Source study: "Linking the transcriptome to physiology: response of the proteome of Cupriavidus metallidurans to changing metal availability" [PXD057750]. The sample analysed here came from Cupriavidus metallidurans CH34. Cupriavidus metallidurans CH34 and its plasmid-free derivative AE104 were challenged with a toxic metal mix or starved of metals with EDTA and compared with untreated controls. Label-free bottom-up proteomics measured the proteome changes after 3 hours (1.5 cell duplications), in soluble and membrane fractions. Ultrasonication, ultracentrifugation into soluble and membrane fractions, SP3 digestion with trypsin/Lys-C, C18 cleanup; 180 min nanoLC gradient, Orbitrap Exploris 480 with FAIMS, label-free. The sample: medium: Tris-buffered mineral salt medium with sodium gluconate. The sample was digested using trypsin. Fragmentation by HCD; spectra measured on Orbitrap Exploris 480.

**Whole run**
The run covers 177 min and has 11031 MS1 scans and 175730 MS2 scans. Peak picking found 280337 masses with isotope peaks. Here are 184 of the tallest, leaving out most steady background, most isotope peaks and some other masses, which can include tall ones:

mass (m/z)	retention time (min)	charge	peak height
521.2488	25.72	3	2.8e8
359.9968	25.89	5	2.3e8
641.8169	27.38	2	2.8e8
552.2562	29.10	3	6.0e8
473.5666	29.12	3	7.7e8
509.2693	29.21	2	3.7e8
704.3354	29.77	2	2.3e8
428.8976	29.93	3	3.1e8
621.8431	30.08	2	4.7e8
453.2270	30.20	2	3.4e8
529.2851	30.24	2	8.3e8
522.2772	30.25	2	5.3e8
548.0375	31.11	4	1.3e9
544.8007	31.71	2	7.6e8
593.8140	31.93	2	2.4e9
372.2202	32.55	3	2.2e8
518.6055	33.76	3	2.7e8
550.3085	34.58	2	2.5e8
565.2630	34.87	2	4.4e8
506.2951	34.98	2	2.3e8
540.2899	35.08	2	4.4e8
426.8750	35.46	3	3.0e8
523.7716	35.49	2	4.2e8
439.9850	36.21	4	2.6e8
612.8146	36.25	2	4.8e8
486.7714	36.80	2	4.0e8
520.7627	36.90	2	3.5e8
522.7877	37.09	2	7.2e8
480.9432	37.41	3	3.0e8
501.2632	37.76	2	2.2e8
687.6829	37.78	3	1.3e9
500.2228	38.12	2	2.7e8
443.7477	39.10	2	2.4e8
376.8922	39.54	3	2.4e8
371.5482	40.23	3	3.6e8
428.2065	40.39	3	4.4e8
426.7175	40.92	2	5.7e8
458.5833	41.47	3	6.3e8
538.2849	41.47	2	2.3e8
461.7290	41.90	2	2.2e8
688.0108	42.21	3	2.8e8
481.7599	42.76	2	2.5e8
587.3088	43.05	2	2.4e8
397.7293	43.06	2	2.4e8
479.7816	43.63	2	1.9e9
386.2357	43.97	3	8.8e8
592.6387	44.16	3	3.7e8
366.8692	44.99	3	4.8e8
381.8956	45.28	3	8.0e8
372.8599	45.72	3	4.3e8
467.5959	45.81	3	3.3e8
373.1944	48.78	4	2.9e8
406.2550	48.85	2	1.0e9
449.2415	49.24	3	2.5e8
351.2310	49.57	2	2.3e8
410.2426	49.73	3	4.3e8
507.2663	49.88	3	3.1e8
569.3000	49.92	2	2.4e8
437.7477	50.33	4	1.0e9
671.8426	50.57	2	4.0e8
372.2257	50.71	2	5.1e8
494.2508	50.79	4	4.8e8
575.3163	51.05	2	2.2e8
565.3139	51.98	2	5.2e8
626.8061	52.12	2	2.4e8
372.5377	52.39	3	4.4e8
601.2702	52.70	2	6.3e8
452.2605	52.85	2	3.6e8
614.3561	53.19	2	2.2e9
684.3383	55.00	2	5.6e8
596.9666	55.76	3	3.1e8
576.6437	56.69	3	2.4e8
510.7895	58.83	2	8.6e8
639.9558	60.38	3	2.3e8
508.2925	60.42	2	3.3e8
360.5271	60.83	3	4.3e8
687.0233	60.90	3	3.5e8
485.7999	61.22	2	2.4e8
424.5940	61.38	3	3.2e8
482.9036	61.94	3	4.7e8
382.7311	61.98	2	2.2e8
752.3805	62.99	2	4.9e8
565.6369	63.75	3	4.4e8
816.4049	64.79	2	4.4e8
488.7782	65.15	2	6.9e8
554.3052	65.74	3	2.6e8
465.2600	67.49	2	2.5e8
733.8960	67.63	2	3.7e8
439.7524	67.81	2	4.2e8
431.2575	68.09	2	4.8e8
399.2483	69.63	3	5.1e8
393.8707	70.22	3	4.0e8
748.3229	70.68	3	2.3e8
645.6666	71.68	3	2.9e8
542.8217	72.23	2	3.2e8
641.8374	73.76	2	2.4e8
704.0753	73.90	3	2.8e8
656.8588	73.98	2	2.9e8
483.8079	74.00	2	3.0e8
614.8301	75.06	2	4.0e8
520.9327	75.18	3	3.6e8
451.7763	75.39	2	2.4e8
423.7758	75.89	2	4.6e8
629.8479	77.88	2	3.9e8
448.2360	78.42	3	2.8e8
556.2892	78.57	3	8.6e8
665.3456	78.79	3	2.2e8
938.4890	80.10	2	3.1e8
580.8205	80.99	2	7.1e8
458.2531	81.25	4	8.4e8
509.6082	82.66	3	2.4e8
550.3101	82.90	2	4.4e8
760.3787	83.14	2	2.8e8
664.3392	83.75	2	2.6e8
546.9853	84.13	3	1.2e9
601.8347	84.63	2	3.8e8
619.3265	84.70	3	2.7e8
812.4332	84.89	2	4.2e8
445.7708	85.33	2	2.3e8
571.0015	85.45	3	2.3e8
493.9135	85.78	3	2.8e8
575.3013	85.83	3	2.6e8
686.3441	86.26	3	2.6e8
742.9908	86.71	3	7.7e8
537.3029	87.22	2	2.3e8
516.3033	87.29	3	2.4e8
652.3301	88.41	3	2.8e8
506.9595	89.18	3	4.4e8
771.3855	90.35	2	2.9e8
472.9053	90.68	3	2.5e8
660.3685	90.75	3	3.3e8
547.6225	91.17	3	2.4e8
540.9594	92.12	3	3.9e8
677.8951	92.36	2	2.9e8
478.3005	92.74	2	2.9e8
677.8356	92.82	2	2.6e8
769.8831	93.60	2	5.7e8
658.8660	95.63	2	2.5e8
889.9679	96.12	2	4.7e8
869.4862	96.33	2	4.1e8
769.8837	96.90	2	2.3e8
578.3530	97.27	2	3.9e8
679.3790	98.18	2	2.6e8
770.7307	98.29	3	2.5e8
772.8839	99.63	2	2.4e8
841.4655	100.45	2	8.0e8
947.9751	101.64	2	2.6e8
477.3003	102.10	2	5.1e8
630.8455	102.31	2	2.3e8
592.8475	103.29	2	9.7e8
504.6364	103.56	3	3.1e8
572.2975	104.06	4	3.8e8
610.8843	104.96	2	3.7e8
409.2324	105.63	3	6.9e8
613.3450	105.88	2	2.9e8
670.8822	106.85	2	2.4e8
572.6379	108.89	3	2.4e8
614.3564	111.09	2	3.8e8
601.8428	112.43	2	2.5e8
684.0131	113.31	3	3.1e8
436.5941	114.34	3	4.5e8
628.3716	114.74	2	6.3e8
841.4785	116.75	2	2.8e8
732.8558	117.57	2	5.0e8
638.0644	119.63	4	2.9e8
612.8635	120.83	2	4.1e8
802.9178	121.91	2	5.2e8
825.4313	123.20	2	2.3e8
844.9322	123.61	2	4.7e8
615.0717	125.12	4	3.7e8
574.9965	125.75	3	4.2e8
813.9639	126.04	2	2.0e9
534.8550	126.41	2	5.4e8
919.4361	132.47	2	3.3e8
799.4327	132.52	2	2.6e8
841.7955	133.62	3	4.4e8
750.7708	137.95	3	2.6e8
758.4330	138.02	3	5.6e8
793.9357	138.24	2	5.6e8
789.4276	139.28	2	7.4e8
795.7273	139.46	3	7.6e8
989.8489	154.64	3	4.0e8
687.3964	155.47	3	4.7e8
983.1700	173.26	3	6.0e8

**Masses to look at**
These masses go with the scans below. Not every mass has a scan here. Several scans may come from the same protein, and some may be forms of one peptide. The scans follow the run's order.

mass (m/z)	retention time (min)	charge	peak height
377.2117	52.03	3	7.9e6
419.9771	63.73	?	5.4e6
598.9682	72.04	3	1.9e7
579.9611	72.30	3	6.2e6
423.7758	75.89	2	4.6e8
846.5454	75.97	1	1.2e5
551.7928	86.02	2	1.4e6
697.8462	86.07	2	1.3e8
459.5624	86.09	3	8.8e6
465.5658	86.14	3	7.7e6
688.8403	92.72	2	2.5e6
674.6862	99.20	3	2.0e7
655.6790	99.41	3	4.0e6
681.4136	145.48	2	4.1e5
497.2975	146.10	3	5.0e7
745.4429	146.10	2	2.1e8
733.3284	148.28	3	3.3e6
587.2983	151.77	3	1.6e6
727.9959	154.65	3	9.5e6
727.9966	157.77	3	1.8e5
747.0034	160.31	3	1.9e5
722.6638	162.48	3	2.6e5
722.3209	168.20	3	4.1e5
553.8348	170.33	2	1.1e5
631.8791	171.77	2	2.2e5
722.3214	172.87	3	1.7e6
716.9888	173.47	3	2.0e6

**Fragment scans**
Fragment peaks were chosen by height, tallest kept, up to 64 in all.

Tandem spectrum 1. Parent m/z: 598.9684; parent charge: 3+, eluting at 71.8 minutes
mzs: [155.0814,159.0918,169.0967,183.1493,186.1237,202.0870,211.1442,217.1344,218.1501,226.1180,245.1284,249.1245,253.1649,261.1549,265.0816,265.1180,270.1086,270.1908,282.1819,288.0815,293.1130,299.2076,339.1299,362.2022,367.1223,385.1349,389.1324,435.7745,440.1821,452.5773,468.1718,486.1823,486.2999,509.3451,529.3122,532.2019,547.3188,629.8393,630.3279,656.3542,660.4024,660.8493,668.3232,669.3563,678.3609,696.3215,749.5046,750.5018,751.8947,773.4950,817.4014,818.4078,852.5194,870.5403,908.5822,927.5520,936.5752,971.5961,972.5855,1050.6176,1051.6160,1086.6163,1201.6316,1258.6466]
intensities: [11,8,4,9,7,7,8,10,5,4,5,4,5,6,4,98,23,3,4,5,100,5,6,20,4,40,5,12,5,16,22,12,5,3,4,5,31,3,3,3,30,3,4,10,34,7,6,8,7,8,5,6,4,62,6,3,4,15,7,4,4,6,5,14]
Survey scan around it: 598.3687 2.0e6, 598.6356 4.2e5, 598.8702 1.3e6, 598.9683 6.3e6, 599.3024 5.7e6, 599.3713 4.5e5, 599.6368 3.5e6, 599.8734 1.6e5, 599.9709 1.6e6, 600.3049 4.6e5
First choice: YEFPGDDTPIIK[+57.0215]GSAK - 75%; else other - 25%
Protein: Elongation factor Tu (tuf1, Q1LI13), if the peptide is right
Ion assignments:
m/z 218.15: y(2)
m/z 362.20: y(4)
m/z 547.32: y(5)
m/z 660.40: y(6)
m/z 773.50: y(7)
m/z 870.54: y(8)
m/z 435.77: y(8)²⁺
m/z 971.60: y(9)
m/z 486.30: y(9)²⁺
m/z 1086.62: y(10)
m/z 1201.63: y(11)
m/z 629.84: y(12)²⁺
m/z 678.36: y(13)²⁺
m/z 452.58: y(13)³⁺
m/z 751.89: y(14)²⁺
m/z 293.11: b(2)
m/z 440.18: b(3)
m/z 529.31: y(5)-H2O
m/z 852.52: y(8)-H2O
m/z 669.36: y(13)-H2O²⁺
m/z 265.12: a(2)
m/z 155.08: internal-PG
m/z 183.15: internal-PI-CO
m/z 211.14: internal-PI
m/z 217.13: internal-FP-CO
m/z 245.13: internal-FP
m/z 270.11: internal-PGD
m/z 288.08: internal-GDD
m/z 299.21: internal-IK[+57.0215]
m/z 385.13: internal-PGDD
m/z 389.13: internal-GDDT
m/z 486.18: internal-PGDDT
m/z 509.35: internal-PIIK[+57.0215]

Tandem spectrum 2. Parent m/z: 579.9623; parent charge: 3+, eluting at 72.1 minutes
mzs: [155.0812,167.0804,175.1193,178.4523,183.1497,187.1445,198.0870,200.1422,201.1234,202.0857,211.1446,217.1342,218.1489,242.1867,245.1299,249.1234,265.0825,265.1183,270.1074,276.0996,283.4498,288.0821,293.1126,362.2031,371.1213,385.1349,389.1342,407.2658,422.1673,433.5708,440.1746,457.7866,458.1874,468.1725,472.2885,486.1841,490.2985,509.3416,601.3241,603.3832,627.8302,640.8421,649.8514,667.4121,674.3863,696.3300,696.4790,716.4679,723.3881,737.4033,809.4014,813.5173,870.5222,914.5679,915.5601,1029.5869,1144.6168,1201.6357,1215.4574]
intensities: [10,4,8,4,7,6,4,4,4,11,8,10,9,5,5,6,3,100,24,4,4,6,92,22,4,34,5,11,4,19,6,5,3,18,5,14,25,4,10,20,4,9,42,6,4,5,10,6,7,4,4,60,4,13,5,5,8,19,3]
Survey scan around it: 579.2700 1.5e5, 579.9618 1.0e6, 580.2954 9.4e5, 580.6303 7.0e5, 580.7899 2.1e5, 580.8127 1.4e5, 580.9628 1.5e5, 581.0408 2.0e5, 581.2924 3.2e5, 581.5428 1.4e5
First choice: YEFPGDDTPIIKGSAK - 99%
Protein: Elongation factor Tu (tuf1, Q1LI13)
Ion assignments:
m/z 218.15: y(2)
m/z 362.20: y(4)
m/z 490.30: y(5)
m/z 603.38: y(6)
m/z 716.47: y(7)
m/z 813.52: y(8)
m/z 407.27: y(8)²⁺
m/z 914.57: y(9)
m/z 457.79: y(9)²⁺
m/z 1029.59: y(10)
m/z 1144.62: y(11)
m/z 1201.64: y(12)
m/z 601.32: y(12)²⁺
m/z 649.85: y(13)²⁺
m/z 433.57: y(13)³⁺
m/z 723.39: y(14)²⁺
m/z 293.11: b(2)
m/z 440.17: b(3)
m/z 201.12: y(2)-NH3
m/z 472.29: y(5)-H2O
m/z 640.84: y(13)-H2O²⁺
m/z 422.17: b(3)-H2O
m/z 265.12: a(2)
m/z 155.08: internal-PG
m/z 183.15: internal-PI-CO
m/z 211.14: internal-PI
m/z 217.13: internal-FP-CO
m/z 242.19: internal-IK
m/z 245.13: internal-FP
m/z 270.11: internal-PGD
m/z 288.08: internal-GDD
m/z 385.13: internal-PGDD
m/z 486.18: internal-PGDDT
m/z 509.34: internal-PIIKG

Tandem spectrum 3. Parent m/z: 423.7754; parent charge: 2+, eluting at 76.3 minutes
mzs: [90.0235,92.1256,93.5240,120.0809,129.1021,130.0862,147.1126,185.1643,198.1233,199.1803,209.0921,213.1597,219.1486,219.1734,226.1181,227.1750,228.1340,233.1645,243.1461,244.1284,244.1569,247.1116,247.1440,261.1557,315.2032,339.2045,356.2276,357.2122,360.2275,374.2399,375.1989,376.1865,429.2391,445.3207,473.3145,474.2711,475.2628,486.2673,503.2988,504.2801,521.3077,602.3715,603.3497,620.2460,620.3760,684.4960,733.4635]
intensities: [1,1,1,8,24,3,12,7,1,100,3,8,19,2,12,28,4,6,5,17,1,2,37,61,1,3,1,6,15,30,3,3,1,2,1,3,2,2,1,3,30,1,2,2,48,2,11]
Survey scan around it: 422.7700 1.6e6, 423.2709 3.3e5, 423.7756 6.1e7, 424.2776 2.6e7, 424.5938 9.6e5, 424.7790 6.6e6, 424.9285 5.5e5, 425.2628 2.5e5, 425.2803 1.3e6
First choice: IIVFLNK - 99%
Protein: Elongation factor Tu (tuf1, Q1LI13)
Ion assignments:
m/z 147.11: y(1)
m/z 261.16: y(2)
m/z 374.24: y(3)
m/z 521.31: y(4)
m/z 620.38: y(5)
m/z 733.46: y(6)
m/z 227.18: b(2)
m/z 473.31: b(4)
m/z 129.10: y(1)-H2O
m/z 130.09: y(1)-NH3
m/z 243.15: y(2)-H2O
m/z 244.13: y(2)-NH3
m/z 356.23: y(3)-H2O
m/z 357.21: y(3)-NH3
m/z 503.30: y(4)-H2O
m/z 504.28: y(4)-NH3
m/z 603.35: y(5)-NH3
m/z 199.18: a(2)
m/z 445.32: a(4)
m/z 185.16: internal-IV-CO
m/z 213.16: internal-IV
m/z 219.15: internal-VF-CO
m/z 228.13: internal-LN
m/z 247.14: internal-VF
m/z 360.23: internal-IVF
m/z 474.27: internal-VFLN
m/z 120.08: F immonium

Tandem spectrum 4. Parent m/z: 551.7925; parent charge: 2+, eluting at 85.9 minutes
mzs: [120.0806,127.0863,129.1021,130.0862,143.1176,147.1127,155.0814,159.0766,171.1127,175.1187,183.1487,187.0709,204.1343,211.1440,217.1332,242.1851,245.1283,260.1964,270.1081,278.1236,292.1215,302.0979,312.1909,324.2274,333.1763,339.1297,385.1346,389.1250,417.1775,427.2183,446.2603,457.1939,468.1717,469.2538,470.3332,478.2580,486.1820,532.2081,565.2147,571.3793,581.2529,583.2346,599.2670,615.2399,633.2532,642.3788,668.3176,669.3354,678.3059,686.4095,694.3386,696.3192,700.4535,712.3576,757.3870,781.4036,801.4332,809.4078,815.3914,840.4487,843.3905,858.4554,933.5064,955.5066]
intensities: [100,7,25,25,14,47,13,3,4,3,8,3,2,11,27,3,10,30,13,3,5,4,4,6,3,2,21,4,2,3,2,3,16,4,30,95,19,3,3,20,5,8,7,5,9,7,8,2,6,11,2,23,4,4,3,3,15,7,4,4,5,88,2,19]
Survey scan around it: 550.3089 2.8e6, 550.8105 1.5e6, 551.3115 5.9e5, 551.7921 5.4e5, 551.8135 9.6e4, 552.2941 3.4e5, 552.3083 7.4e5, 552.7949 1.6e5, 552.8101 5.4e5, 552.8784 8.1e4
First choice: FPGDDTPIIK - 99%
Protein: Elongation factor Tu (tuf1, Q1LI13)
Ion assignments:
m/z 147.11: y(1)
m/z 260.20: y(2)
m/z 470.33: y(4)
m/z 571.38: y(5)
m/z 686.41: y(6)
m/z 801.43: y(7)
m/z 858.46: y(8)
m/z 955.51: y(9)
m/z 478.26: y(9)²⁺
m/z 245.13: b(2)
m/z 417.18: b(4)
m/z 532.21: b(5)
m/z 633.25: b(6)
m/z 843.39: b(8)
m/z 129.10: y(1)-H2O
m/z 130.09: y(1)-NH3
m/z 242.19: y(2)-H2O
m/z 840.45: y(8)-H2O
m/z 469.25: y(9)-H2O²⁺
m/z 615.24: b(6)-H2O
m/z 217.13: a(2)
m/z 815.39: a(8)
m/z 127.09: internal-PG-CO
m/z 155.08: internal-PG
m/z 183.15: internal-PI-CO
m/z 211.14: internal-PI
m/z 270.11: internal-PGD
m/z 312.19: internal-TPI
m/z 324.23: internal-PII
m/z 385.13: internal-PGDD
m/z 427.22: internal-DTPI
m/z 486.18: internal-PGDDT
m/z 583.23: internal-PGDDTP
m/z 120.08: F immonium

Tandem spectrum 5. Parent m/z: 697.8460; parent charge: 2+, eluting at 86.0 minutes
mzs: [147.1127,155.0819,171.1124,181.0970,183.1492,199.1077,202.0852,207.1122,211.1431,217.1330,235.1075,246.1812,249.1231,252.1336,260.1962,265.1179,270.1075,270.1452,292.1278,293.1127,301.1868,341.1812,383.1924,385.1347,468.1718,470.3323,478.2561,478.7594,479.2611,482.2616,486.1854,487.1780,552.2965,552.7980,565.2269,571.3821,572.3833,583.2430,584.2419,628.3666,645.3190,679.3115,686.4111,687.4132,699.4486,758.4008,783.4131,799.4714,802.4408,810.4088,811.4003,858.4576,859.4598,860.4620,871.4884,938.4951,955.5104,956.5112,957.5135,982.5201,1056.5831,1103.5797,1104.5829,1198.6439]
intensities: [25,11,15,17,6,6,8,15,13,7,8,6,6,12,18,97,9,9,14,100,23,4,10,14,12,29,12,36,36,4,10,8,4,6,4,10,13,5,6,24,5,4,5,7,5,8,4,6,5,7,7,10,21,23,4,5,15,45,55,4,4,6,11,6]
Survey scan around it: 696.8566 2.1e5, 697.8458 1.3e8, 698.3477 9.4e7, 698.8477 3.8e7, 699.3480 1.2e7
Relative to scan 4, the neutral mass is about 292.11 Da heavier. Recurring here: that scan's y(1), y(2), y(4), y(5), y(6), y(8), y(9) and y(9)²⁺.
First choice: YEFPGDDTPIIK - 99%
Protein: Elongation factor Tu (tuf1, Q1LI13)
Ion assignments:
m/z 147.11: y(1)
m/z 260.20: y(2)
m/z 470.33: y(4)
m/z 571.38: y(5)
m/z 686.41: y(6)
m/z 858.46: y(8)
m/z 955.51: y(9)
m/z 478.26: y(9)²⁺
m/z 293.11: b(2)
m/z 265.12: a(2)
m/z 270.11: internal-PGD
m/z 385.13: internal-PGDD
m/z 486.19: internal-PGDDT

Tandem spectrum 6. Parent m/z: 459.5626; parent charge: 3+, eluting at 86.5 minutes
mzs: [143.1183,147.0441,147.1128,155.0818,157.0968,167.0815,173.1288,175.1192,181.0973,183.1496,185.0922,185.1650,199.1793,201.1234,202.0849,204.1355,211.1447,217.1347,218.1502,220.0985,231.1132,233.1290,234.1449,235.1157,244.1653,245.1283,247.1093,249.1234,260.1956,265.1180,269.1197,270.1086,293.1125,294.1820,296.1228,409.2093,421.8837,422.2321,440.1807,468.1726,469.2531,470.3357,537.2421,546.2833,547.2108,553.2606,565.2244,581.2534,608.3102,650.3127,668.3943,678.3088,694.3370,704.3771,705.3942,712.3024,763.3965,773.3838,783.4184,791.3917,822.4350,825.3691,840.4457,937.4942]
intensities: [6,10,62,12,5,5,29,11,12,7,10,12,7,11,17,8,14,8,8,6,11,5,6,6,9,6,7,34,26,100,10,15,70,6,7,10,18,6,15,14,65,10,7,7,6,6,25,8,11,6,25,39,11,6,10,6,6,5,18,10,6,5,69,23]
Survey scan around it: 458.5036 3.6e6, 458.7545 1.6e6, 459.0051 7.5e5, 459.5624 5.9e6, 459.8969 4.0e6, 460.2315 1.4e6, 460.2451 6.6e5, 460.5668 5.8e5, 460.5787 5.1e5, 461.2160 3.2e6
First choice: YEFPGDDT[-18.0106]PIIK - 45%; else YEFPGDD[-18.0106]TPIIK - 30%; else YEFPGD[-18.0106]DTPIIK - 10%
Protein: Elongation factor Tu (tuf1, Q1LI13)
Ion assignments, taking the likeliest candidate:
m/z 147.11: y(1)
m/z 260.20: y(2)
m/z 470.34: y(4)
m/z 668.39: y(6)
m/z 783.42: y(7)
m/z 840.45: y(8)
m/z 937.49: y(9)
m/z 469.25: y(9)²⁺
m/z 293.11: b(2)
m/z 440.18: b(3)
m/z 537.24: b(4)
m/z 822.44: y(8)-H2O
m/z 265.12: a(2)
m/z 155.08: internal-PG
m/z 181.10: internal-T[-18.0106]P
m/z 183.15: internal-PI-CO
m/z 211.14: internal-PI
m/z 217.13: internal-FP-CO
m/z 245.13: internal-FP
m/z 270.11: internal-PGD
m/z 294.18: internal-T[-18.0106]PI
m/z 296.12: internal-DT[-18.0106]P
m/z 409.21: internal-DT[-18.0106]PI
m/z 468.17: internal-PGDDT[-18.0106]
m/z 565.22: internal-PGDDT[-18.0106]P

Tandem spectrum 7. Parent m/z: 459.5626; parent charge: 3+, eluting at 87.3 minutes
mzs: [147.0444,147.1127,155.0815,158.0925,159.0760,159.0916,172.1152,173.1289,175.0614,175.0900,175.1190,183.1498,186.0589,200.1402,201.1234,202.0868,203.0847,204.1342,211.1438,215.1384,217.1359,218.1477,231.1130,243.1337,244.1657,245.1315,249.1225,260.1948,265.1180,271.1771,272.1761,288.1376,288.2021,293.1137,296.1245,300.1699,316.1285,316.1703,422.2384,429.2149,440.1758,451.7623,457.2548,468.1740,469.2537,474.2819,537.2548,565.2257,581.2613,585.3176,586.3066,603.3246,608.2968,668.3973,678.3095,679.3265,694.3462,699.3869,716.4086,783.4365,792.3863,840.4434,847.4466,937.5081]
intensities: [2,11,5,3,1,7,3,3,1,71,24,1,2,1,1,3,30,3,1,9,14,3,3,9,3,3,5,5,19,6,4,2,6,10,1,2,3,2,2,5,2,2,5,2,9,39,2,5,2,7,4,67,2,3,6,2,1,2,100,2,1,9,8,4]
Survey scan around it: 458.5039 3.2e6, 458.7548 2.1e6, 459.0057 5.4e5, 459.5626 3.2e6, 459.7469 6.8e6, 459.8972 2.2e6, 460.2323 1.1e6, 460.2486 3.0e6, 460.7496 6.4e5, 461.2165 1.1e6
First choice: YEFPGDDT[-18.0106]PIIK - 20%; else YEFPGDD[-18.0106]TPIIK - 10%; else YEFPGD[-18.0106]DTPIIK - 10%; else other - 60%
Protein: Elongation factor Tu (tuf1, Q1LI13), if the peptide is right
Ion assignments, taking the likeliest candidate:
m/z 147.11: y(1)
m/z 260.19: y(2)
m/z 668.40: y(6)
m/z 783.44: y(7)
m/z 840.44: y(8)
m/z 937.51: y(9)
m/z 469.25: y(9)²⁺
m/z 293.11: b(2)
m/z 440.18: b(3)
m/z 265.12: a(2)

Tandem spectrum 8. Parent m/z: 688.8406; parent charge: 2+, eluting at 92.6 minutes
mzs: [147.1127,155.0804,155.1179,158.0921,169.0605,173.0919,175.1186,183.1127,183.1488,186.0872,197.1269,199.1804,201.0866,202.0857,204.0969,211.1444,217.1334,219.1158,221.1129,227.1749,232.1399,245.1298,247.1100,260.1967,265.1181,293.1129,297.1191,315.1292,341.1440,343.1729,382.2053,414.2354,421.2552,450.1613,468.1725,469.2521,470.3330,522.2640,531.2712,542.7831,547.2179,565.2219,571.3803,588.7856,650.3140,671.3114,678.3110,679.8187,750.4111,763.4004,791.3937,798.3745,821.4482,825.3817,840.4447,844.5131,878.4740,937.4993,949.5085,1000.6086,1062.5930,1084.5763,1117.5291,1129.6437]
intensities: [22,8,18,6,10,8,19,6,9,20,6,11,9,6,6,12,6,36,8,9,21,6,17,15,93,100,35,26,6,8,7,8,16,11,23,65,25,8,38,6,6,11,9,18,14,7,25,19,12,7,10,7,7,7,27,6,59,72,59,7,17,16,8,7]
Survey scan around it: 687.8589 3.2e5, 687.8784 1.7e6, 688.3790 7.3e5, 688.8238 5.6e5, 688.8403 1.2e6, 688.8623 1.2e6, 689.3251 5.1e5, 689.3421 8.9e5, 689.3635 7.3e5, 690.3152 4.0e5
First choice: YEFPGD[-18.0106]DTPIIK - 40%; else YEFPGDD[-18.0106]TPIIK - 40%; else other - 20%
Protein: Elongation factor Tu (tuf1, Q1LI13)
Ion assignments, taking the likeliest candidate:
m/z 147.11: y(1)
m/z 260.20: y(2)
m/z 470.33: y(4)
m/z 571.38: y(5)
m/z 840.44: y(8)
m/z 937.50: y(9)
m/z 469.25: y(9)²⁺
m/z 542.78: y(10)²⁺
m/z 293.11: b(2)
m/z 265.12: a(2)
m/z 468.17: internal-PGD[-18.0106]DT
m/z 565.22: internal-PGD[-18.0106]DTP

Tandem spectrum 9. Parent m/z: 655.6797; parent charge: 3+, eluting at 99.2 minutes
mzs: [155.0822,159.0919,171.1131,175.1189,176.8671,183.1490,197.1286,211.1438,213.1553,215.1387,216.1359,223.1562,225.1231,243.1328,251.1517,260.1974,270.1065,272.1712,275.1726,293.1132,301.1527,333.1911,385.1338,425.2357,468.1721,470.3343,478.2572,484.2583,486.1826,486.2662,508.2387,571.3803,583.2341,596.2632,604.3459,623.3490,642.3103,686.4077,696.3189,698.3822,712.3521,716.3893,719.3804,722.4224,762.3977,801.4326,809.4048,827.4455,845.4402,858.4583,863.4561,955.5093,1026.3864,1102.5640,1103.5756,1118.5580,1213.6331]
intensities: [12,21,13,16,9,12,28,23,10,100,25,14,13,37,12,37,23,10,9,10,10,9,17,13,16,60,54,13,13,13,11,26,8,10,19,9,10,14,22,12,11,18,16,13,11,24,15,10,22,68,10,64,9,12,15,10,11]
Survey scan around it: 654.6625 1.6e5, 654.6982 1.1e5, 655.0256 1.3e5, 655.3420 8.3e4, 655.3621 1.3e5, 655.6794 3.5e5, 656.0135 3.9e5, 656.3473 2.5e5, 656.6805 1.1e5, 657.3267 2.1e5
Relative to scan 5, the neutral mass is about 570.34 Da heavier. Recurring here: that scan's y(2), y(4), y(5), y(6), y(8), y(9) and y(9)²⁺. Moved by the same mass: that scan's b(2) to 863.46 (b(7) here).
First choice: ELLSKYEFPGDDTPIIK - 99%
Protein: Elongation factor Tu (tuf1, Q1LI13)
Ion assignments:
m/z 260.20: y(2)
m/z 470.33: y(4)
m/z 571.38: y(5)
m/z 686.41: y(6)
m/z 801.43: y(7)
m/z 858.46: y(8)
m/z 955.51: y(9)
m/z 478.26: y(9)²⁺
m/z 1102.56: y(10)
m/z 243.13: b(2)
m/z 863.46: b(7)
m/z 225.12: b(2)-H2O
m/z 425.24: b(4)-H2O
m/z 716.39: b(6)-H2O
m/z 845.44: b(7)-H2O
m/z 215.14: a(2)
m/z 155.08: internal-PG
m/z 183.15: internal-PI-CO
m/z 211.14: internal-PI
m/z 216.14: internal-SK
m/z 270.11: internal-PGD
m/z 293.11: internal-YE
m/z 385.13: internal-PGDD
m/z 486.18: internal-PGDDT
m/z 508.24: internal-SKYE
m/z 583.23: internal-PGDDTP
m/z 1103.58: y(10) iso1

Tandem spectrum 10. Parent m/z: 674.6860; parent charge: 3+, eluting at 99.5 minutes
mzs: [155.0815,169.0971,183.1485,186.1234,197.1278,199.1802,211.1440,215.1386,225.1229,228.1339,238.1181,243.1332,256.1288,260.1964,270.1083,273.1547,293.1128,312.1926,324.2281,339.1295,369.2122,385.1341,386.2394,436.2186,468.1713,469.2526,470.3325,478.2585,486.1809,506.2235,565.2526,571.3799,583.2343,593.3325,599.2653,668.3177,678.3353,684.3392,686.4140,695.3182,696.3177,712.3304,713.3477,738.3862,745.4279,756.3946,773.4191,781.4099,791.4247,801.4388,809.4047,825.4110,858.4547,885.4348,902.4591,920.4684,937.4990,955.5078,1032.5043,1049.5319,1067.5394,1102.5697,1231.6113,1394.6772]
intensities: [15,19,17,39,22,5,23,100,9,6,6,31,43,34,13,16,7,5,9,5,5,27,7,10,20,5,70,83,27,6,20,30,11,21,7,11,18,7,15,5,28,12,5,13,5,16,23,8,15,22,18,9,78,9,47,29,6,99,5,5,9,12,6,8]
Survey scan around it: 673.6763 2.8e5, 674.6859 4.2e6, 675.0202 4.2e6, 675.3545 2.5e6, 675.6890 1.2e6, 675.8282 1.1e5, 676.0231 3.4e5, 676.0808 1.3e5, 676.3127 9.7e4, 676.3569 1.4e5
Against scan 9, this peptide measures about 57.02 Da heavier. Recurring here: scan 9's y(4), y(5), y(6), y(7), y(8), y(9), y(9)²⁺ and y(10). Moved by the same mass: that scan's b(7) to 920.47.
First choice: ELLSK[+57.0215]YEFPGDDTPIIK - 70%; else other - 30%
Protein: Elongation factor Tu (tuf1, Q1LI13), if the peptide is right
Ion assignments:
m/z 260.20: y(2)
m/z 470.33: y(4)
m/z 571.38: y(5)
m/z 686.41: y(6)
m/z 801.44: y(7)
m/z 858.45: y(8)
m/z 955.51: y(9)
m/z 478.26: y(9)²⁺
m/z 1102.57: y(10)
m/z 1231.61: y(11)
m/z 1394.68: y(12)
m/z 243.13: b(2)
m/z 791.42: b(6)
m/z 920.47: b(7)
m/z 1067.54: b(8)
m/z 937.50: y(9)-H2O
m/z 469.25: y(9)-H2O²⁺
m/z 825.41: y(14)-NH3²⁺
m/z 225.12: b(2)-H2O
m/z 773.42: b(6)-H2O
m/z 902.46: b(7)-H2O
m/z 1049.53: b(8)-H2O
m/z 215.14: a(2)
m/z 155.08: internal-PG
m/z 183.15: internal-PI-CO
m/z 211.14: internal-PI
m/z 270.11: internal-PGD
m/z 273.15: internal-SK[+57.0215]
m/z 293.11: internal-YE
m/z 312.19: internal-TPI
m/z 324.23: internal-PII
m/z 385.13: internal-PGDD
m/z 386.24: internal-LSK[+57.0215]
m/z 436.22: internal-SK[+57.0215]Y
m/z 486.18: internal-PGDDT
m/z 583.23: internal-PGDDTP

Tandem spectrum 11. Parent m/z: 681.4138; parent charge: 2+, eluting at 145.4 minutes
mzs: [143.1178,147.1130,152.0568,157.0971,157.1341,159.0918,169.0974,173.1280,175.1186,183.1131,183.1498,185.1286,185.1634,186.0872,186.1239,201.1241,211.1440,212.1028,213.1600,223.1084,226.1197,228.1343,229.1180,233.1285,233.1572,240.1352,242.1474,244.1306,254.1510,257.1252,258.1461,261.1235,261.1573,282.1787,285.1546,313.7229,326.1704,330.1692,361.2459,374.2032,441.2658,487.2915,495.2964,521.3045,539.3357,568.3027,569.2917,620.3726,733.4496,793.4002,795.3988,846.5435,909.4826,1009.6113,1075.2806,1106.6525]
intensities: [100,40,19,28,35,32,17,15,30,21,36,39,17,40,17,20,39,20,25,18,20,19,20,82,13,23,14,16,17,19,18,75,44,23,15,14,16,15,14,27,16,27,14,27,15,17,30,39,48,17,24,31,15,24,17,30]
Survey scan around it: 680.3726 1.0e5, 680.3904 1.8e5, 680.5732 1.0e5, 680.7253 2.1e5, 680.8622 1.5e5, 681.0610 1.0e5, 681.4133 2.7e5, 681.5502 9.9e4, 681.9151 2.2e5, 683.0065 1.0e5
Compared with scan 3, this peptide measures about 515.28 Da heavier. The peaks in common include that scan's y(1), y(2), y(4), y(5) and y(6).
First choice: VGVPYIIVFLNK - 99%
Protein: Elongation factor Tu (tuf1, Q1LI13)
Ion assignments:
m/z 147.11: y(1)
m/z 261.16: y(2)
m/z 521.30: y(4)
m/z 620.37: y(5)
m/z 733.45: y(6)
m/z 846.54: y(7)
m/z 1009.61: y(8)
m/z 1106.65: y(9)
m/z 157.10: b(2)
m/z 244.13: y(2)-NH3
m/z 254.15: internal-GVP
m/z 487.29: internal-PYII

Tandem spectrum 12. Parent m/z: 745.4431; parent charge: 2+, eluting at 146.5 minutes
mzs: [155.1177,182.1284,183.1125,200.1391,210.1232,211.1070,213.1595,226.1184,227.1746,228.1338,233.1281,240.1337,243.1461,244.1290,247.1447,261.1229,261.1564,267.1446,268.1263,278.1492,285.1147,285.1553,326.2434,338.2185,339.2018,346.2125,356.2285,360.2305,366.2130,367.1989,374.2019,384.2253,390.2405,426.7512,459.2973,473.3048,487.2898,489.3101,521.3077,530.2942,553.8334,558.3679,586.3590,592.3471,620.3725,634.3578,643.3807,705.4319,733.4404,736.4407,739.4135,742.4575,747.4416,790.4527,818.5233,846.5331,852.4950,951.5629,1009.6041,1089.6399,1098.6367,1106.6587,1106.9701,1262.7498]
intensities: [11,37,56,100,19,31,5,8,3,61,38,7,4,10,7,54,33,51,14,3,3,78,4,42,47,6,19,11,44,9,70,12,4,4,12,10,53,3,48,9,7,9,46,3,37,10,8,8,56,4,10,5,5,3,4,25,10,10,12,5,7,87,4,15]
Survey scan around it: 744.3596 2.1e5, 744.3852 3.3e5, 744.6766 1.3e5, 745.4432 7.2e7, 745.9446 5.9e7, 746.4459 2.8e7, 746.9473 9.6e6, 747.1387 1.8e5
Compared with scan 11, this peptide measures about 128.06 Da heavier. The peaks in common include scan 11's y(2), y(4), y(5), y(8) and y(9). Moved by the same mass: scan 11's b(2) to 285.16 (b(3) here).
First choice: QVGVPYIIVFLNK - 99%
Protein: Elongation factor Tu (tuf1, Q1LI13)
Ion assignments:
m/z 261.16: y(2)
m/z 521.31: y(4)
m/z 620.37: y(5)
m/z 1009.60: y(8)
m/z 1106.66: y(9)
m/z 553.83: y(9)²⁺
m/z 1262.75: y(11)
m/z 228.13: b(2)
m/z 285.16: b(3)
m/z 384.23: b(4)
m/z 243.15: y(2)-H2O
m/z 244.13: y(2)-NH3
m/z 356.23: y(3)-H2O
m/z 1089.64: y(9)-NH3
m/z 210.12: b(2)-H2O
m/z 211.11: b(2)-NH3
m/z 267.14: b(3)-H2O
m/z 268.13: b(3)-NH3
m/z 366.21: b(4)-H2O
m/z 367.20: b(4)-NH3
m/z 739.41: b(7)-H2O
m/z 852.50: b(8)-H2O
m/z 951.56: b(9)-H2O
m/z 1098.64: b(10)-H2O
m/z 200.14: a(2)
m/z 736.44: p-H2O²⁺
m/z 213.16: internal-IV
m/z 227.17: internal-II
m/z 233.13: internal-PY-CO
m/z 247.14: internal-VF
m/z 261.12: internal-PY
m/z 326.24: internal-IIV
m/z 360.23: internal-IVF
m/z 390.24: internal-YII
m/z 487.29: internal-PYII
m/z 489.31: internal-YIIV
m/z 586.36: internal-PYIIV

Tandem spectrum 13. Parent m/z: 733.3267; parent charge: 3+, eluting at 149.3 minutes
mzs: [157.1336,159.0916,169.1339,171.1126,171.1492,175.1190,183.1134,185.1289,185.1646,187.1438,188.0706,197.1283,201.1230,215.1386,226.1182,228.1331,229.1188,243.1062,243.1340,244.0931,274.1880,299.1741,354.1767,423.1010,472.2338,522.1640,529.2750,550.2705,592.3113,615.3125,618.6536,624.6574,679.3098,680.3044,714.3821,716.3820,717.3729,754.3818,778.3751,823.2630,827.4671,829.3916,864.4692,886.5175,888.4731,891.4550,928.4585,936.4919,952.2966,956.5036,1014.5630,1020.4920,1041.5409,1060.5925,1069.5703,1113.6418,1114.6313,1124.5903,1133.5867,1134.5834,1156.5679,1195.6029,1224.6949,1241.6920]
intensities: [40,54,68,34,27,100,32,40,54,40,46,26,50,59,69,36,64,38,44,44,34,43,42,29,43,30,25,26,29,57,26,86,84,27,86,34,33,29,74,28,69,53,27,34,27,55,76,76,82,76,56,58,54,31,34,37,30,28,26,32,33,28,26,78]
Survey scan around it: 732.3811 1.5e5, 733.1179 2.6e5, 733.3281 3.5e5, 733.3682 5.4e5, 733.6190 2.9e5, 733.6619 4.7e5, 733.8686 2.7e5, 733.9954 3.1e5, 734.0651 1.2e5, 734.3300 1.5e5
First choice: C[+57.0215]DM[+15.9949]VDDAELLELVEM[+15.9949]EVR - 99%
Protein: Elongation factor Tu (tuf1, Q1LI13)
Ion assignments:
m/z 175.12: y(1)
m/z 274.19: y(2)
m/z 550.27: y(4)
m/z 679.31: y(5)
m/z 778.38: y(6)
m/z 891.46: y(7)
m/z 1020.49: y(8)
m/z 1133.59: y(9)
m/z 423.10: b(3)
m/z 522.16: b(4)
m/z 823.26: b(7)
m/z 952.30: b(8)
m/z 615.31: y(5)-CH4SO
m/z 714.38: y(6)-CH4SO
m/z 827.47: y(7)-CH4SO
m/z 956.50: y(8)-CH4SO
m/z 1134.58: y(9) iso1

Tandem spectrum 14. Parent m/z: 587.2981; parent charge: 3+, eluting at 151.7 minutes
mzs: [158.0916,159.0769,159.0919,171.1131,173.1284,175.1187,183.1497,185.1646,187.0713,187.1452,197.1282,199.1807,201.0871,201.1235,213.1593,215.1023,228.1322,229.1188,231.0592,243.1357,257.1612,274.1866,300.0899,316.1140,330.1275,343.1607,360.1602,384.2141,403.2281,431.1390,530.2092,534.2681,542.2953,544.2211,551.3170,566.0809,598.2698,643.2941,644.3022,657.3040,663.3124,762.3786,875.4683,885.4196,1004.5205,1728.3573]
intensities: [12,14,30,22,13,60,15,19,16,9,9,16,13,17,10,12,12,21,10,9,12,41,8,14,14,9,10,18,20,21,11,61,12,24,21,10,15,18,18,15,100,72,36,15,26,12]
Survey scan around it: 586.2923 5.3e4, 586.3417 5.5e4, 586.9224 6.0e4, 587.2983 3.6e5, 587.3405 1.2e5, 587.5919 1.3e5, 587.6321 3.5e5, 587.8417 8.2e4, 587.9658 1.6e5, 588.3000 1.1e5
First choice: VDDAELLELVEMEVR - 99%
Protein: Elongation factor Tu (tuf1, Q1LI13)
Ion assignments:
m/z 175.12: y(1)
m/z 274.19: y(2)
m/z 403.23: y(3)
m/z 534.27: y(4)
m/z 663.31: y(5)
m/z 762.38: y(6)
m/z 875.47: y(7)
m/z 1004.52: y(8)
m/z 215.10: b(2)
m/z 330.13: b(3)
m/z 530.21: b(5)
m/z 643.29: b(6)
m/z 885.42: b(8)
m/z 158.09: y(1)-NH3
m/z 257.16: y(2)-NH3
m/z 159.08: internal-DA-CO
m/z 185.16: internal-LV-CO
m/z 187.07: internal-DA
m/z 201.09: internal-AE
m/z 201.12: internal-VE-CO
m/z 213.16: internal-LV
m/z 229.12: internal-VE
m/z 231.06: internal-DD
m/z 243.14: internal-EL
m/z 316.11: internal-DAE
m/z 360.16: internal-VEM
m/z 431.14: internal-DDAE

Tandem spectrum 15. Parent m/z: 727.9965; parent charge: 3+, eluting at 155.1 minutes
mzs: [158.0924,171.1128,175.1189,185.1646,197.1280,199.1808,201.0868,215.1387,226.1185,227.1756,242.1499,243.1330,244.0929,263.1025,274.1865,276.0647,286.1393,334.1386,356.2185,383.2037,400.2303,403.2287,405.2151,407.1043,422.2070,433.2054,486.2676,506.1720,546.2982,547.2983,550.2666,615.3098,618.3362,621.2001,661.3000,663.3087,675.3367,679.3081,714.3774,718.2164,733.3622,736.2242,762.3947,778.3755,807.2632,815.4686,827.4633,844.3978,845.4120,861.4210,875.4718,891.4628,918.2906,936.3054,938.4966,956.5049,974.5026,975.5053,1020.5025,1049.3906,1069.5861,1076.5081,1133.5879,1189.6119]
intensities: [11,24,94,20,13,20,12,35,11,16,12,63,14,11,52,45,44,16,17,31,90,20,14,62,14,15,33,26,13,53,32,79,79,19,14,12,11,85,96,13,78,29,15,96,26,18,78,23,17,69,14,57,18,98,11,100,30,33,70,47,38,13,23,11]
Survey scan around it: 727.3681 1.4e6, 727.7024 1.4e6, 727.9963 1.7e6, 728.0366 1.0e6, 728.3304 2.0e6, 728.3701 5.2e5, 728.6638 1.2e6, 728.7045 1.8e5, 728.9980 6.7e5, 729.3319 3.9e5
Against scan 13, this peptide measures about 15.99 Da lighter. The peaks in common include that scan's y(1), y(2), y(4), y(5), y(6), y(7), y(8) and y(9). Moved by the same mass: scan 13's b(3) to 407.10, b(4) to 506.17, b(7) to 807.26, b(8) to 936.31.
First choice: C[+57.0215]DMVDDAELLELVEM[+15.9949]EVR - 99%
Protein: Elongation factor Tu (tuf1, Q1LI13)
Ion assignments:
m/z 175.12: y(1)
m/z 274.19: y(2)
m/z 403.23: y(3)
m/z 550.27: y(4)
m/z 679.31: y(5)
m/z 778.38: y(6)
m/z 891.46: y(7)
m/z 1020.50: y(8)
m/z 1133.59: y(9)
m/z 276.06: b(2)
m/z 407.10: b(3)
m/z 506.17: b(4)
m/z 621.20: b(5)
m/z 736.22: b(6)
m/z 807.26: b(7)
m/z 936.31: b(8)
m/z 1049.39: b(9)
m/z 158.09: y(1)-NH3
m/z 486.27: y(4)-CH4SO
m/z 615.31: y(5)-CH4SO
m/z 661.30: y(5)-H2O
m/z 714.38: y(6)-CH4SO
m/z 827.46: y(7)-CH4SO
m/z 956.50: y(8)-CH4SO
m/z 1069.59: y(9)-CH4SO
m/z 718.22: b(6)-H2O
m/z 918.29: b(8)-H2O
m/z 356.22: internal-ELL
Probable second peptide in the scan: VADFIETTDTLLQDAFPGAR [z=3] - b(2) 171.11, b(3) 286.14, y(4) 400.23, b(4) 433.21, y(5) 547.30, y(6) 618.34, b(6) 675.34, y(7) 733.36, y(8) 861.42, y(9) 974.50

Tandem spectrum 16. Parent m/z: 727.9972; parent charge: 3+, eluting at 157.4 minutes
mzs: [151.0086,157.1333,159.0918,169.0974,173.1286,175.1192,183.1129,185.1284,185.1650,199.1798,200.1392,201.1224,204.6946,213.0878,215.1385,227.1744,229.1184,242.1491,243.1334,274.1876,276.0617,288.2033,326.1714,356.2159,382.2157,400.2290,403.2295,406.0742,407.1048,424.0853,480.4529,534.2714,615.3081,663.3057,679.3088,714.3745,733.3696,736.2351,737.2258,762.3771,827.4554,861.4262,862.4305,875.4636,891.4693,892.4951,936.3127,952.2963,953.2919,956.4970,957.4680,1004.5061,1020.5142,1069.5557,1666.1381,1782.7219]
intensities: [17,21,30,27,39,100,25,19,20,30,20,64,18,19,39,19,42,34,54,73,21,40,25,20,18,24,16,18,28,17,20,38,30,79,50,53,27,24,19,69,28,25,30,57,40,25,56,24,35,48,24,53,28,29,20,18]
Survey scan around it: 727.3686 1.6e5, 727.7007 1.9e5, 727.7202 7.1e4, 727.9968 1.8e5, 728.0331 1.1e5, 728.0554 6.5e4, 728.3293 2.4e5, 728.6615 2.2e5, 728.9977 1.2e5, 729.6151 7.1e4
The same precursor as scan 15, but 2 min later. A modification may sit on another residue here, which would move the fragments between the two sites. Shared peaks include that scan's b(2), y(1), y(2) and y(3).
First choice: C[+57.0215]DM[+15.9949]VDDAELLELVEMEVR - 99%
Protein: Elongation factor Tu (tuf1, Q1LI13)
Ion assignments:
m/z 175.12: y(1)
m/z 274.19: y(2)
m/z 403.23: y(3)
m/z 534.27: y(4)
m/z 663.31: y(5)
m/z 762.38: y(6)
m/z 875.46: y(7)
m/z 1004.51: y(8)
m/z 276.06: b(2)
m/z 952.30: b(8)
m/z 356.22: internal-ELL

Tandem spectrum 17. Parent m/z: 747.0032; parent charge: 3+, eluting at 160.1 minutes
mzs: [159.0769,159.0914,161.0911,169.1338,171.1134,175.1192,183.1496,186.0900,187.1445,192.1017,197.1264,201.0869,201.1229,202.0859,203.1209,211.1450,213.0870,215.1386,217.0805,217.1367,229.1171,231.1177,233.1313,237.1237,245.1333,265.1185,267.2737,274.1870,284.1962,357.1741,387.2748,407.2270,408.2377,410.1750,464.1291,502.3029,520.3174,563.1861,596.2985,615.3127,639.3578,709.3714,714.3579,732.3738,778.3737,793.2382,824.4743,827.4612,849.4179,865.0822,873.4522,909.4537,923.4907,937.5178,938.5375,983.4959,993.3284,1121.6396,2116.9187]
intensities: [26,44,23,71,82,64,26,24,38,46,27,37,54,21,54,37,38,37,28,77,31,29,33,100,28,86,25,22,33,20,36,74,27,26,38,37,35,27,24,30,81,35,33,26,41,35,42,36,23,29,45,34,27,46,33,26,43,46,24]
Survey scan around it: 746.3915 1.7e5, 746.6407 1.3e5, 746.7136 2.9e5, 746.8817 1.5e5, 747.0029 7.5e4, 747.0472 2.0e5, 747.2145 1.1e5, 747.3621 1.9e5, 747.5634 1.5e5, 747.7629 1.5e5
First choice: [+57.0215]-C[+57.0215]DMVDDAELLELVEM[+15.9949]EVR - 35%; else other - 65%
Protein: Elongation factor Tu (tuf1, Q1LI13), if the peptide is right
Ion assignments:
m/z 175.12: y(1)
m/z 274.19: y(2)
m/z 778.37: y(6)
m/z 464.13: b(3)
m/z 563.19: b(4)
m/z 793.24: b(6)
m/z 993.33: b(8)
m/z 615.31: y(5)-CH4SO
m/z 827.46: y(7)-CH4SO
m/z 873.45: y(7)-H2O

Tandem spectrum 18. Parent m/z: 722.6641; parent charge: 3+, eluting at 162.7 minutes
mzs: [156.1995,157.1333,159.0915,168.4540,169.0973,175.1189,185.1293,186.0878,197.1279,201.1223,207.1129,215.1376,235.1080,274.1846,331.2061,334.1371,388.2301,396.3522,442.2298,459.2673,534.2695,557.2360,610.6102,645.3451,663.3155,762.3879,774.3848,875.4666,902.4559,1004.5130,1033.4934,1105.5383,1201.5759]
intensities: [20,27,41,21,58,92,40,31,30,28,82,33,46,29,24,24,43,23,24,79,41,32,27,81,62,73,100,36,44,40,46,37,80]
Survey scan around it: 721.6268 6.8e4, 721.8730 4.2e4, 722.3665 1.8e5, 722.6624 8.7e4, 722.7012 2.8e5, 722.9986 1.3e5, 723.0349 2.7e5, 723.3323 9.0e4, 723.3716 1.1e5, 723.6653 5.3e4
Relative to scan 15, the neutral mass is about 16.00 Da lighter. The peaks in common include that scan's y(1) and y(2). Shifted by that mass: scan 15's y(4) to 534.27, y(5) to 663.32, y(6) to 762.39, y(7) to 875.47, y(8) to 1004.51.
First choice: C[+57.0215]DMVDDAELLELVEMEVR - 90%
Protein: Elongation factor Tu (tuf1, Q1LI13)
Ion assignments:
m/z 175.12: y(1)
m/z 274.18: y(2)
m/z 534.27: y(4)
m/z 663.32: y(5)
m/z 762.39: y(6)
m/z 875.47: y(7)
m/z 1004.51: y(8)

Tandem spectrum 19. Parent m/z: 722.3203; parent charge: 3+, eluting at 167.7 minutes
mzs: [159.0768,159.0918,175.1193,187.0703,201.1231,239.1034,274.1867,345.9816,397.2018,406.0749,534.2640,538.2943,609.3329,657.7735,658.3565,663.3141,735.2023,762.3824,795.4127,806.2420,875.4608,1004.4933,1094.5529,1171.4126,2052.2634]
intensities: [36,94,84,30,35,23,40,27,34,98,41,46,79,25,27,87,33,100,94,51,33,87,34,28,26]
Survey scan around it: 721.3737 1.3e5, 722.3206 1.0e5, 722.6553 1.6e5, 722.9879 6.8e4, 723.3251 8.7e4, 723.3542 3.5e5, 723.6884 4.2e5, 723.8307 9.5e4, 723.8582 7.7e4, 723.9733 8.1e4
Relative to scan 16, the neutral mass is about 17.03 Da lighter. The peaks in common include scan 16's y(1), y(2), y(4), y(5), y(6), y(7) and y(8).
First choice: C[+39.9949]DM[+15.9949]VDDAELLELVEMEVR - 75%; else other - 25%
Protein: Elongation factor Tu (tuf1, Q1LI13), if the peptide is right
Ion assignments:
m/z 175.12: y(1)
m/z 274.19: y(2)
m/z 534.26: y(4)
m/z 663.31: y(5)
m/z 762.38: y(6)
m/z 875.46: y(7)
m/z 1004.49: y(8)
m/z 406.07: b(3)
m/z 735.20: b(6)
m/z 806.24: b(7)
m/z 159.08: internal-DA-CO
m/z 187.07: internal-DA

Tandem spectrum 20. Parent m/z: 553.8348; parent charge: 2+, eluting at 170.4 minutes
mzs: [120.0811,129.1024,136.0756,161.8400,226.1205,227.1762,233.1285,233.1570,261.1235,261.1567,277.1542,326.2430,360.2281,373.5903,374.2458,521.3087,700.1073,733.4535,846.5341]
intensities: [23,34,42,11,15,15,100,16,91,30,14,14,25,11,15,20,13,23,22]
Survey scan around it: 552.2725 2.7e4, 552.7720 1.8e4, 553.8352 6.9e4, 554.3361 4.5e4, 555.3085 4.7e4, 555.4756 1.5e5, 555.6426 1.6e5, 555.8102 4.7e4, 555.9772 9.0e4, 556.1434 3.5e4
Relative to scan 11, the neutral mass is about 255.16 Da lighter. The peaks in common include scan 11's y(2), y(4), y(6) and y(7).
First choice: PYIIVFLNK - 99%
Protein: Elongation factor Tu (tuf1, Q1LI13)
Ion assignments:
m/z 261.16: y(2)
m/z 374.25: y(3)
m/z 521.31: y(4)
m/z 733.45: y(6)
m/z 846.53: y(7)
m/z 261.12: b(2)
m/z 129.10: y(1)-H2O
m/z 233.13: a(2)
m/z 227.18: internal-II
m/z 277.15: internal-YI
m/z 326.24: internal-IIV
m/z 360.23: internal-IVF
m/z 120.08: F immonium
m/z 136.08: Y immonium

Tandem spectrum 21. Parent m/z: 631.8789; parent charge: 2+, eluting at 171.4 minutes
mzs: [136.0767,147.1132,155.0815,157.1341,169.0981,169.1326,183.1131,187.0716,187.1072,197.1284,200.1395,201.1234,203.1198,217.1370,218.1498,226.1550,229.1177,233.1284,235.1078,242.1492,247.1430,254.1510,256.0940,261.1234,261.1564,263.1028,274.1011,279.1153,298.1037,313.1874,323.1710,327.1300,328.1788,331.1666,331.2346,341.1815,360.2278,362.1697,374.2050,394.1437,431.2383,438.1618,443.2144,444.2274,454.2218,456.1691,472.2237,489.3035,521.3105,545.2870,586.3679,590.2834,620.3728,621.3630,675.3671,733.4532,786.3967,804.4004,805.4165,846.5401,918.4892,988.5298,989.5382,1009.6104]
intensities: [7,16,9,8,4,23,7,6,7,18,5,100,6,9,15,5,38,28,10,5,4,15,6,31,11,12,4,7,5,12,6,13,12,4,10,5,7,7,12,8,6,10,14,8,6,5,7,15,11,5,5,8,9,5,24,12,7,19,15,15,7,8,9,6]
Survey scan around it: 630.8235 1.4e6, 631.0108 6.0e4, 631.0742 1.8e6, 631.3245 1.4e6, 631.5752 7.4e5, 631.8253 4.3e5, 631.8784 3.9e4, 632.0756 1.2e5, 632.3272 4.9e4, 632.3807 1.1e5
Against scan 11, the neutral mass is about 99.07 Da lighter. The peaks in common include scan 11's y(1), y(2), y(4), y(5), y(6), y(7) and y(8).
First choice: GVPYIIVFLNK - 90%
Protein: Elongation factor Tu (tuf1, Q1LI13)
Ion assignments:
m/z 147.11: y(1)
m/z 261.16: y(2)
m/z 521.31: y(4)
m/z 620.37: y(5)
m/z 733.45: y(6)
m/z 846.54: y(7)
m/z 1009.61: y(8)
m/z 254.15: b(3)
m/z 226.16: a(3)
m/z 136.08: Y immonium

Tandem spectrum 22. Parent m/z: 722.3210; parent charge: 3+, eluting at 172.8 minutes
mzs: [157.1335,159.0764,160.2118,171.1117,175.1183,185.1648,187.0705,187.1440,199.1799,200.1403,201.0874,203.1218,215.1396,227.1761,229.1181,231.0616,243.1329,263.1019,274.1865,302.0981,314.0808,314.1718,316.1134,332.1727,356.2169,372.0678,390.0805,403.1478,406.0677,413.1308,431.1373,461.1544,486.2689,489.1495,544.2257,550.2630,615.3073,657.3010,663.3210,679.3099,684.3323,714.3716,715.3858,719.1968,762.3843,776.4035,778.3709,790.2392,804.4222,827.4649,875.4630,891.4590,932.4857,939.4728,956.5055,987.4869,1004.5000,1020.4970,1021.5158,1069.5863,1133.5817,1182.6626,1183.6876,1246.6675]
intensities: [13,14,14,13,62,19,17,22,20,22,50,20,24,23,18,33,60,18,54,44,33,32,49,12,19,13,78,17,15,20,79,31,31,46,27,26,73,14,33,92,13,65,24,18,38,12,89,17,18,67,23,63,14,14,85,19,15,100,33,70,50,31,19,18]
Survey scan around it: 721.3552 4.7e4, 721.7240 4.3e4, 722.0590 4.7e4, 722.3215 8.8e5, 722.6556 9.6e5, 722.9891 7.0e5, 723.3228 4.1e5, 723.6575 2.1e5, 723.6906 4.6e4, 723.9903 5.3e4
Against scan 15, the neutral mass is about 17.03 Da lighter. Recurring here: that scan's y(1), y(2), y(4), y(5), y(6), y(7), y(8) and y(9). Shifted by that mass: that scan's b(3) to 390.08, b(4) to 489.15, b(6) to 719.20, b(7) to 790.24.
First choice: C[+39.9949]DMVDDAELLELVEM[+15.9949]EVR - 70%; else other - 30%
Protein: Elongation factor Tu (tuf1, Q1LI13), if the peptide is right
Ion assignments:
m/z 175.12: y(1)
m/z 274.19: y(2)
m/z 550.26: y(4)
m/z 679.31: y(5)
m/z 778.37: y(6)
m/z 891.46: y(7)
m/z 1020.50: y(8)
m/z 1133.58: y(9)
m/z 1246.67: y(10)
m/z 390.08: b(3)
m/z 489.15: b(4)
m/z 719.20: b(6)
m/z 790.24: b(7)
m/z 486.27: y(4)-CH4SO
m/z 615.31: y(5)-CH4SO
m/z 714.37: y(6)-CH4SO
m/z 827.46: y(7)-CH4SO
m/z 956.51: y(8)-CH4SO
m/z 1069.59: y(9)-CH4SO
m/z 1182.66: y(10)-CH4SO
m/z 372.07: b(3)-H2O
m/z 461.15: a(4)
m/z 302.10: internal-DDA
m/z 314.17: internal-AEL
m/z 316.11: internal-DAE
m/z 356.22: internal-ELL
m/z 431.14: internal-DDAE

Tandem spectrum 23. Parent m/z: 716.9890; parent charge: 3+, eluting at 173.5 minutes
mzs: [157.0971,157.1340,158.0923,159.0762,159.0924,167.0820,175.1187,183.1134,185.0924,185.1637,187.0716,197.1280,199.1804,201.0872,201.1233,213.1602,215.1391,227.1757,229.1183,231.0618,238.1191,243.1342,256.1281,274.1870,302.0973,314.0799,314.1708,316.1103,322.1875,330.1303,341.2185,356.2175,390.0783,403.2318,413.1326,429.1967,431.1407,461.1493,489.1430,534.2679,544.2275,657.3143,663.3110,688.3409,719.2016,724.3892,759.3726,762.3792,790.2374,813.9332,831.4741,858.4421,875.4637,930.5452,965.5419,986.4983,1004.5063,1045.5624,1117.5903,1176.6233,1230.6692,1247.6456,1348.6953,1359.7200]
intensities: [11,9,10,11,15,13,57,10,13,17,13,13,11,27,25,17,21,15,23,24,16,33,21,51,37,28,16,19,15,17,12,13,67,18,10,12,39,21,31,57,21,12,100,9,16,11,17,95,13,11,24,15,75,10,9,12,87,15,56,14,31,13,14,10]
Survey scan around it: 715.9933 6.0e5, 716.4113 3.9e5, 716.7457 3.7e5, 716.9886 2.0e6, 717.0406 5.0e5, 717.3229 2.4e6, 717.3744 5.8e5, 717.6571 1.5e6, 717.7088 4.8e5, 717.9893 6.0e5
Relative to scan 18, this peptide measures about 17.03 Da lighter. Shared peaks include scan 18's y(1), y(2), y(4), y(5), y(6), y(7) and y(8).
First choice: C[+39.9949]DMVDDAELLELVEMEVR - 70%; else other - 30%
Protein: Elongation factor Tu (tuf1, Q1LI13), if the peptide is right
Ion assignments:
m/z 175.12: y(1)
m/z 274.19: y(2)
m/z 403.23: y(3)
m/z 534.27: y(4)
m/z 663.31: y(5)
m/z 762.38: y(6)
m/z 875.46: y(7)
m/z 1004.51: y(8)
m/z 1117.59: y(9)
m/z 1230.67: y(10)
m/z 1359.72: y(11)
m/z 390.08: b(3)
m/z 489.14: b(4)
m/z 719.20: b(6)
m/z 790.24: b(7)
m/z 158.09: y(1)-NH3
m/z 858.44: y(7)-NH3
m/z 986.50: y(8)-H2O
m/z 461.15: a(4)
m/z 159.08: internal-DA-CO
m/z 185.16: internal-LV-CO
m/z 187.07: internal-DA
m/z 199.18: internal-LL-CO
m/z 201.09: internal-AE
m/z 201.12: internal-VE-CO
m/z 213.16: internal-LV
m/z 215.14: internal-EL-CO
m/z 227.18: internal-LL
m/z 229.12: internal-VE
m/z 231.06: internal-DD
m/z 243.13: internal-EL
m/z 302.10: internal-DDA
m/z 314.17: internal-AEL
m/z 330.13: internal-VDD
m/z 356.22: internal-ELL
m/z 429.20: internal-DAEL
m/z 431.14: internal-DDAE

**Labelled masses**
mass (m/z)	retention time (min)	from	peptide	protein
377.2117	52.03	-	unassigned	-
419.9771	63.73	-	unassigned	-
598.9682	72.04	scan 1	YEFPGDDTPIIK[+57.0215]GSAK (uncertain)	tuf1, if the peptide is right
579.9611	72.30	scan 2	YEFPGDDTPIIKGSAK	tuf1
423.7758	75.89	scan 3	IIVFLNK	tuf1
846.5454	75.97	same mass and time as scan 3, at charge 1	IIVFLNK	tuf1
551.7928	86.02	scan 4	FPGDDTPIIK	tuf1
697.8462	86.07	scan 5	YEFPGDDTPIIK	tuf1
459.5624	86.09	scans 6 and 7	YEFPGDDT[-18.0106]PIIK (site uncertain)	tuf1
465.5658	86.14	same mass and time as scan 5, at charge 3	YEFPGDDTPIIK	tuf1
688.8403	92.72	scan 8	YEFPGD[-18.0106]DTPIIK (site uncertain)	tuf1
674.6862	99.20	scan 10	ELLSK[+57.0215]YEFPGDDTPIIK (uncertain)	tuf1, if the peptide is right
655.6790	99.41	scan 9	ELLSKYEFPGDDTPIIK	tuf1
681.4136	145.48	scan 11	VGVPYIIVFLNK	tuf1
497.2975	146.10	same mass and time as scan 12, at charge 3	QVGVPYIIVFLNK	tuf1
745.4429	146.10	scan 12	QVGVPYIIVFLNK	tuf1
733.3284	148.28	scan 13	C[+57.0215]DM[+15.9949]VDDAELLELVEM[+15.9949]EVR	tuf1
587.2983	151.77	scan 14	VDDAELLELVEMEVR	tuf1
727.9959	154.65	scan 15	C[+57.0215]DMVDDAELLELVEM[+15.9949]EVR	tuf1
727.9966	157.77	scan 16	C[+57.0215]DM[+15.9949]VDDAELLELVEMEVR	tuf1
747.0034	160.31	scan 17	[+57.0215]-C[+57.0215]DMVDDAELLELVEM[+15.9949]EVR (only a guess)	tuf1, if the peptide is right
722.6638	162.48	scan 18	C[+57.0215]DMVDDAELLELVEMEVR	tuf1
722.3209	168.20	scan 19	C[+39.9949]DM[+15.9949]VDDAELLELVEMEVR (uncertain)	tuf1, if the peptide is right
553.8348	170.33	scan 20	PYIIVFLNK	tuf1
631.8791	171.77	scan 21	GVPYIIVFLNK	tuf1
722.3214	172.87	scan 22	C[+39.9949]DMVDDAELLELVEM[+15.9949]EVR (uncertain)	tuf1, if the peptide is right
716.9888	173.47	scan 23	C[+39.9949]DMVDDAELLELVEMEVR (uncertain)	tuf1, if the peptide is right

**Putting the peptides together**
- Scans 2, 3, 4, 5, 6, 8, 9, 11, 12, 13, 14, 15, 16, 18, 20 and 21: 11 peptides of Elongation factor Tu (tuf1, Q1LI13). These scans cover residues 125-176 of its 396 residues. Scans 1, 7, 10, 17, 19, 22 and 23 may belong here too.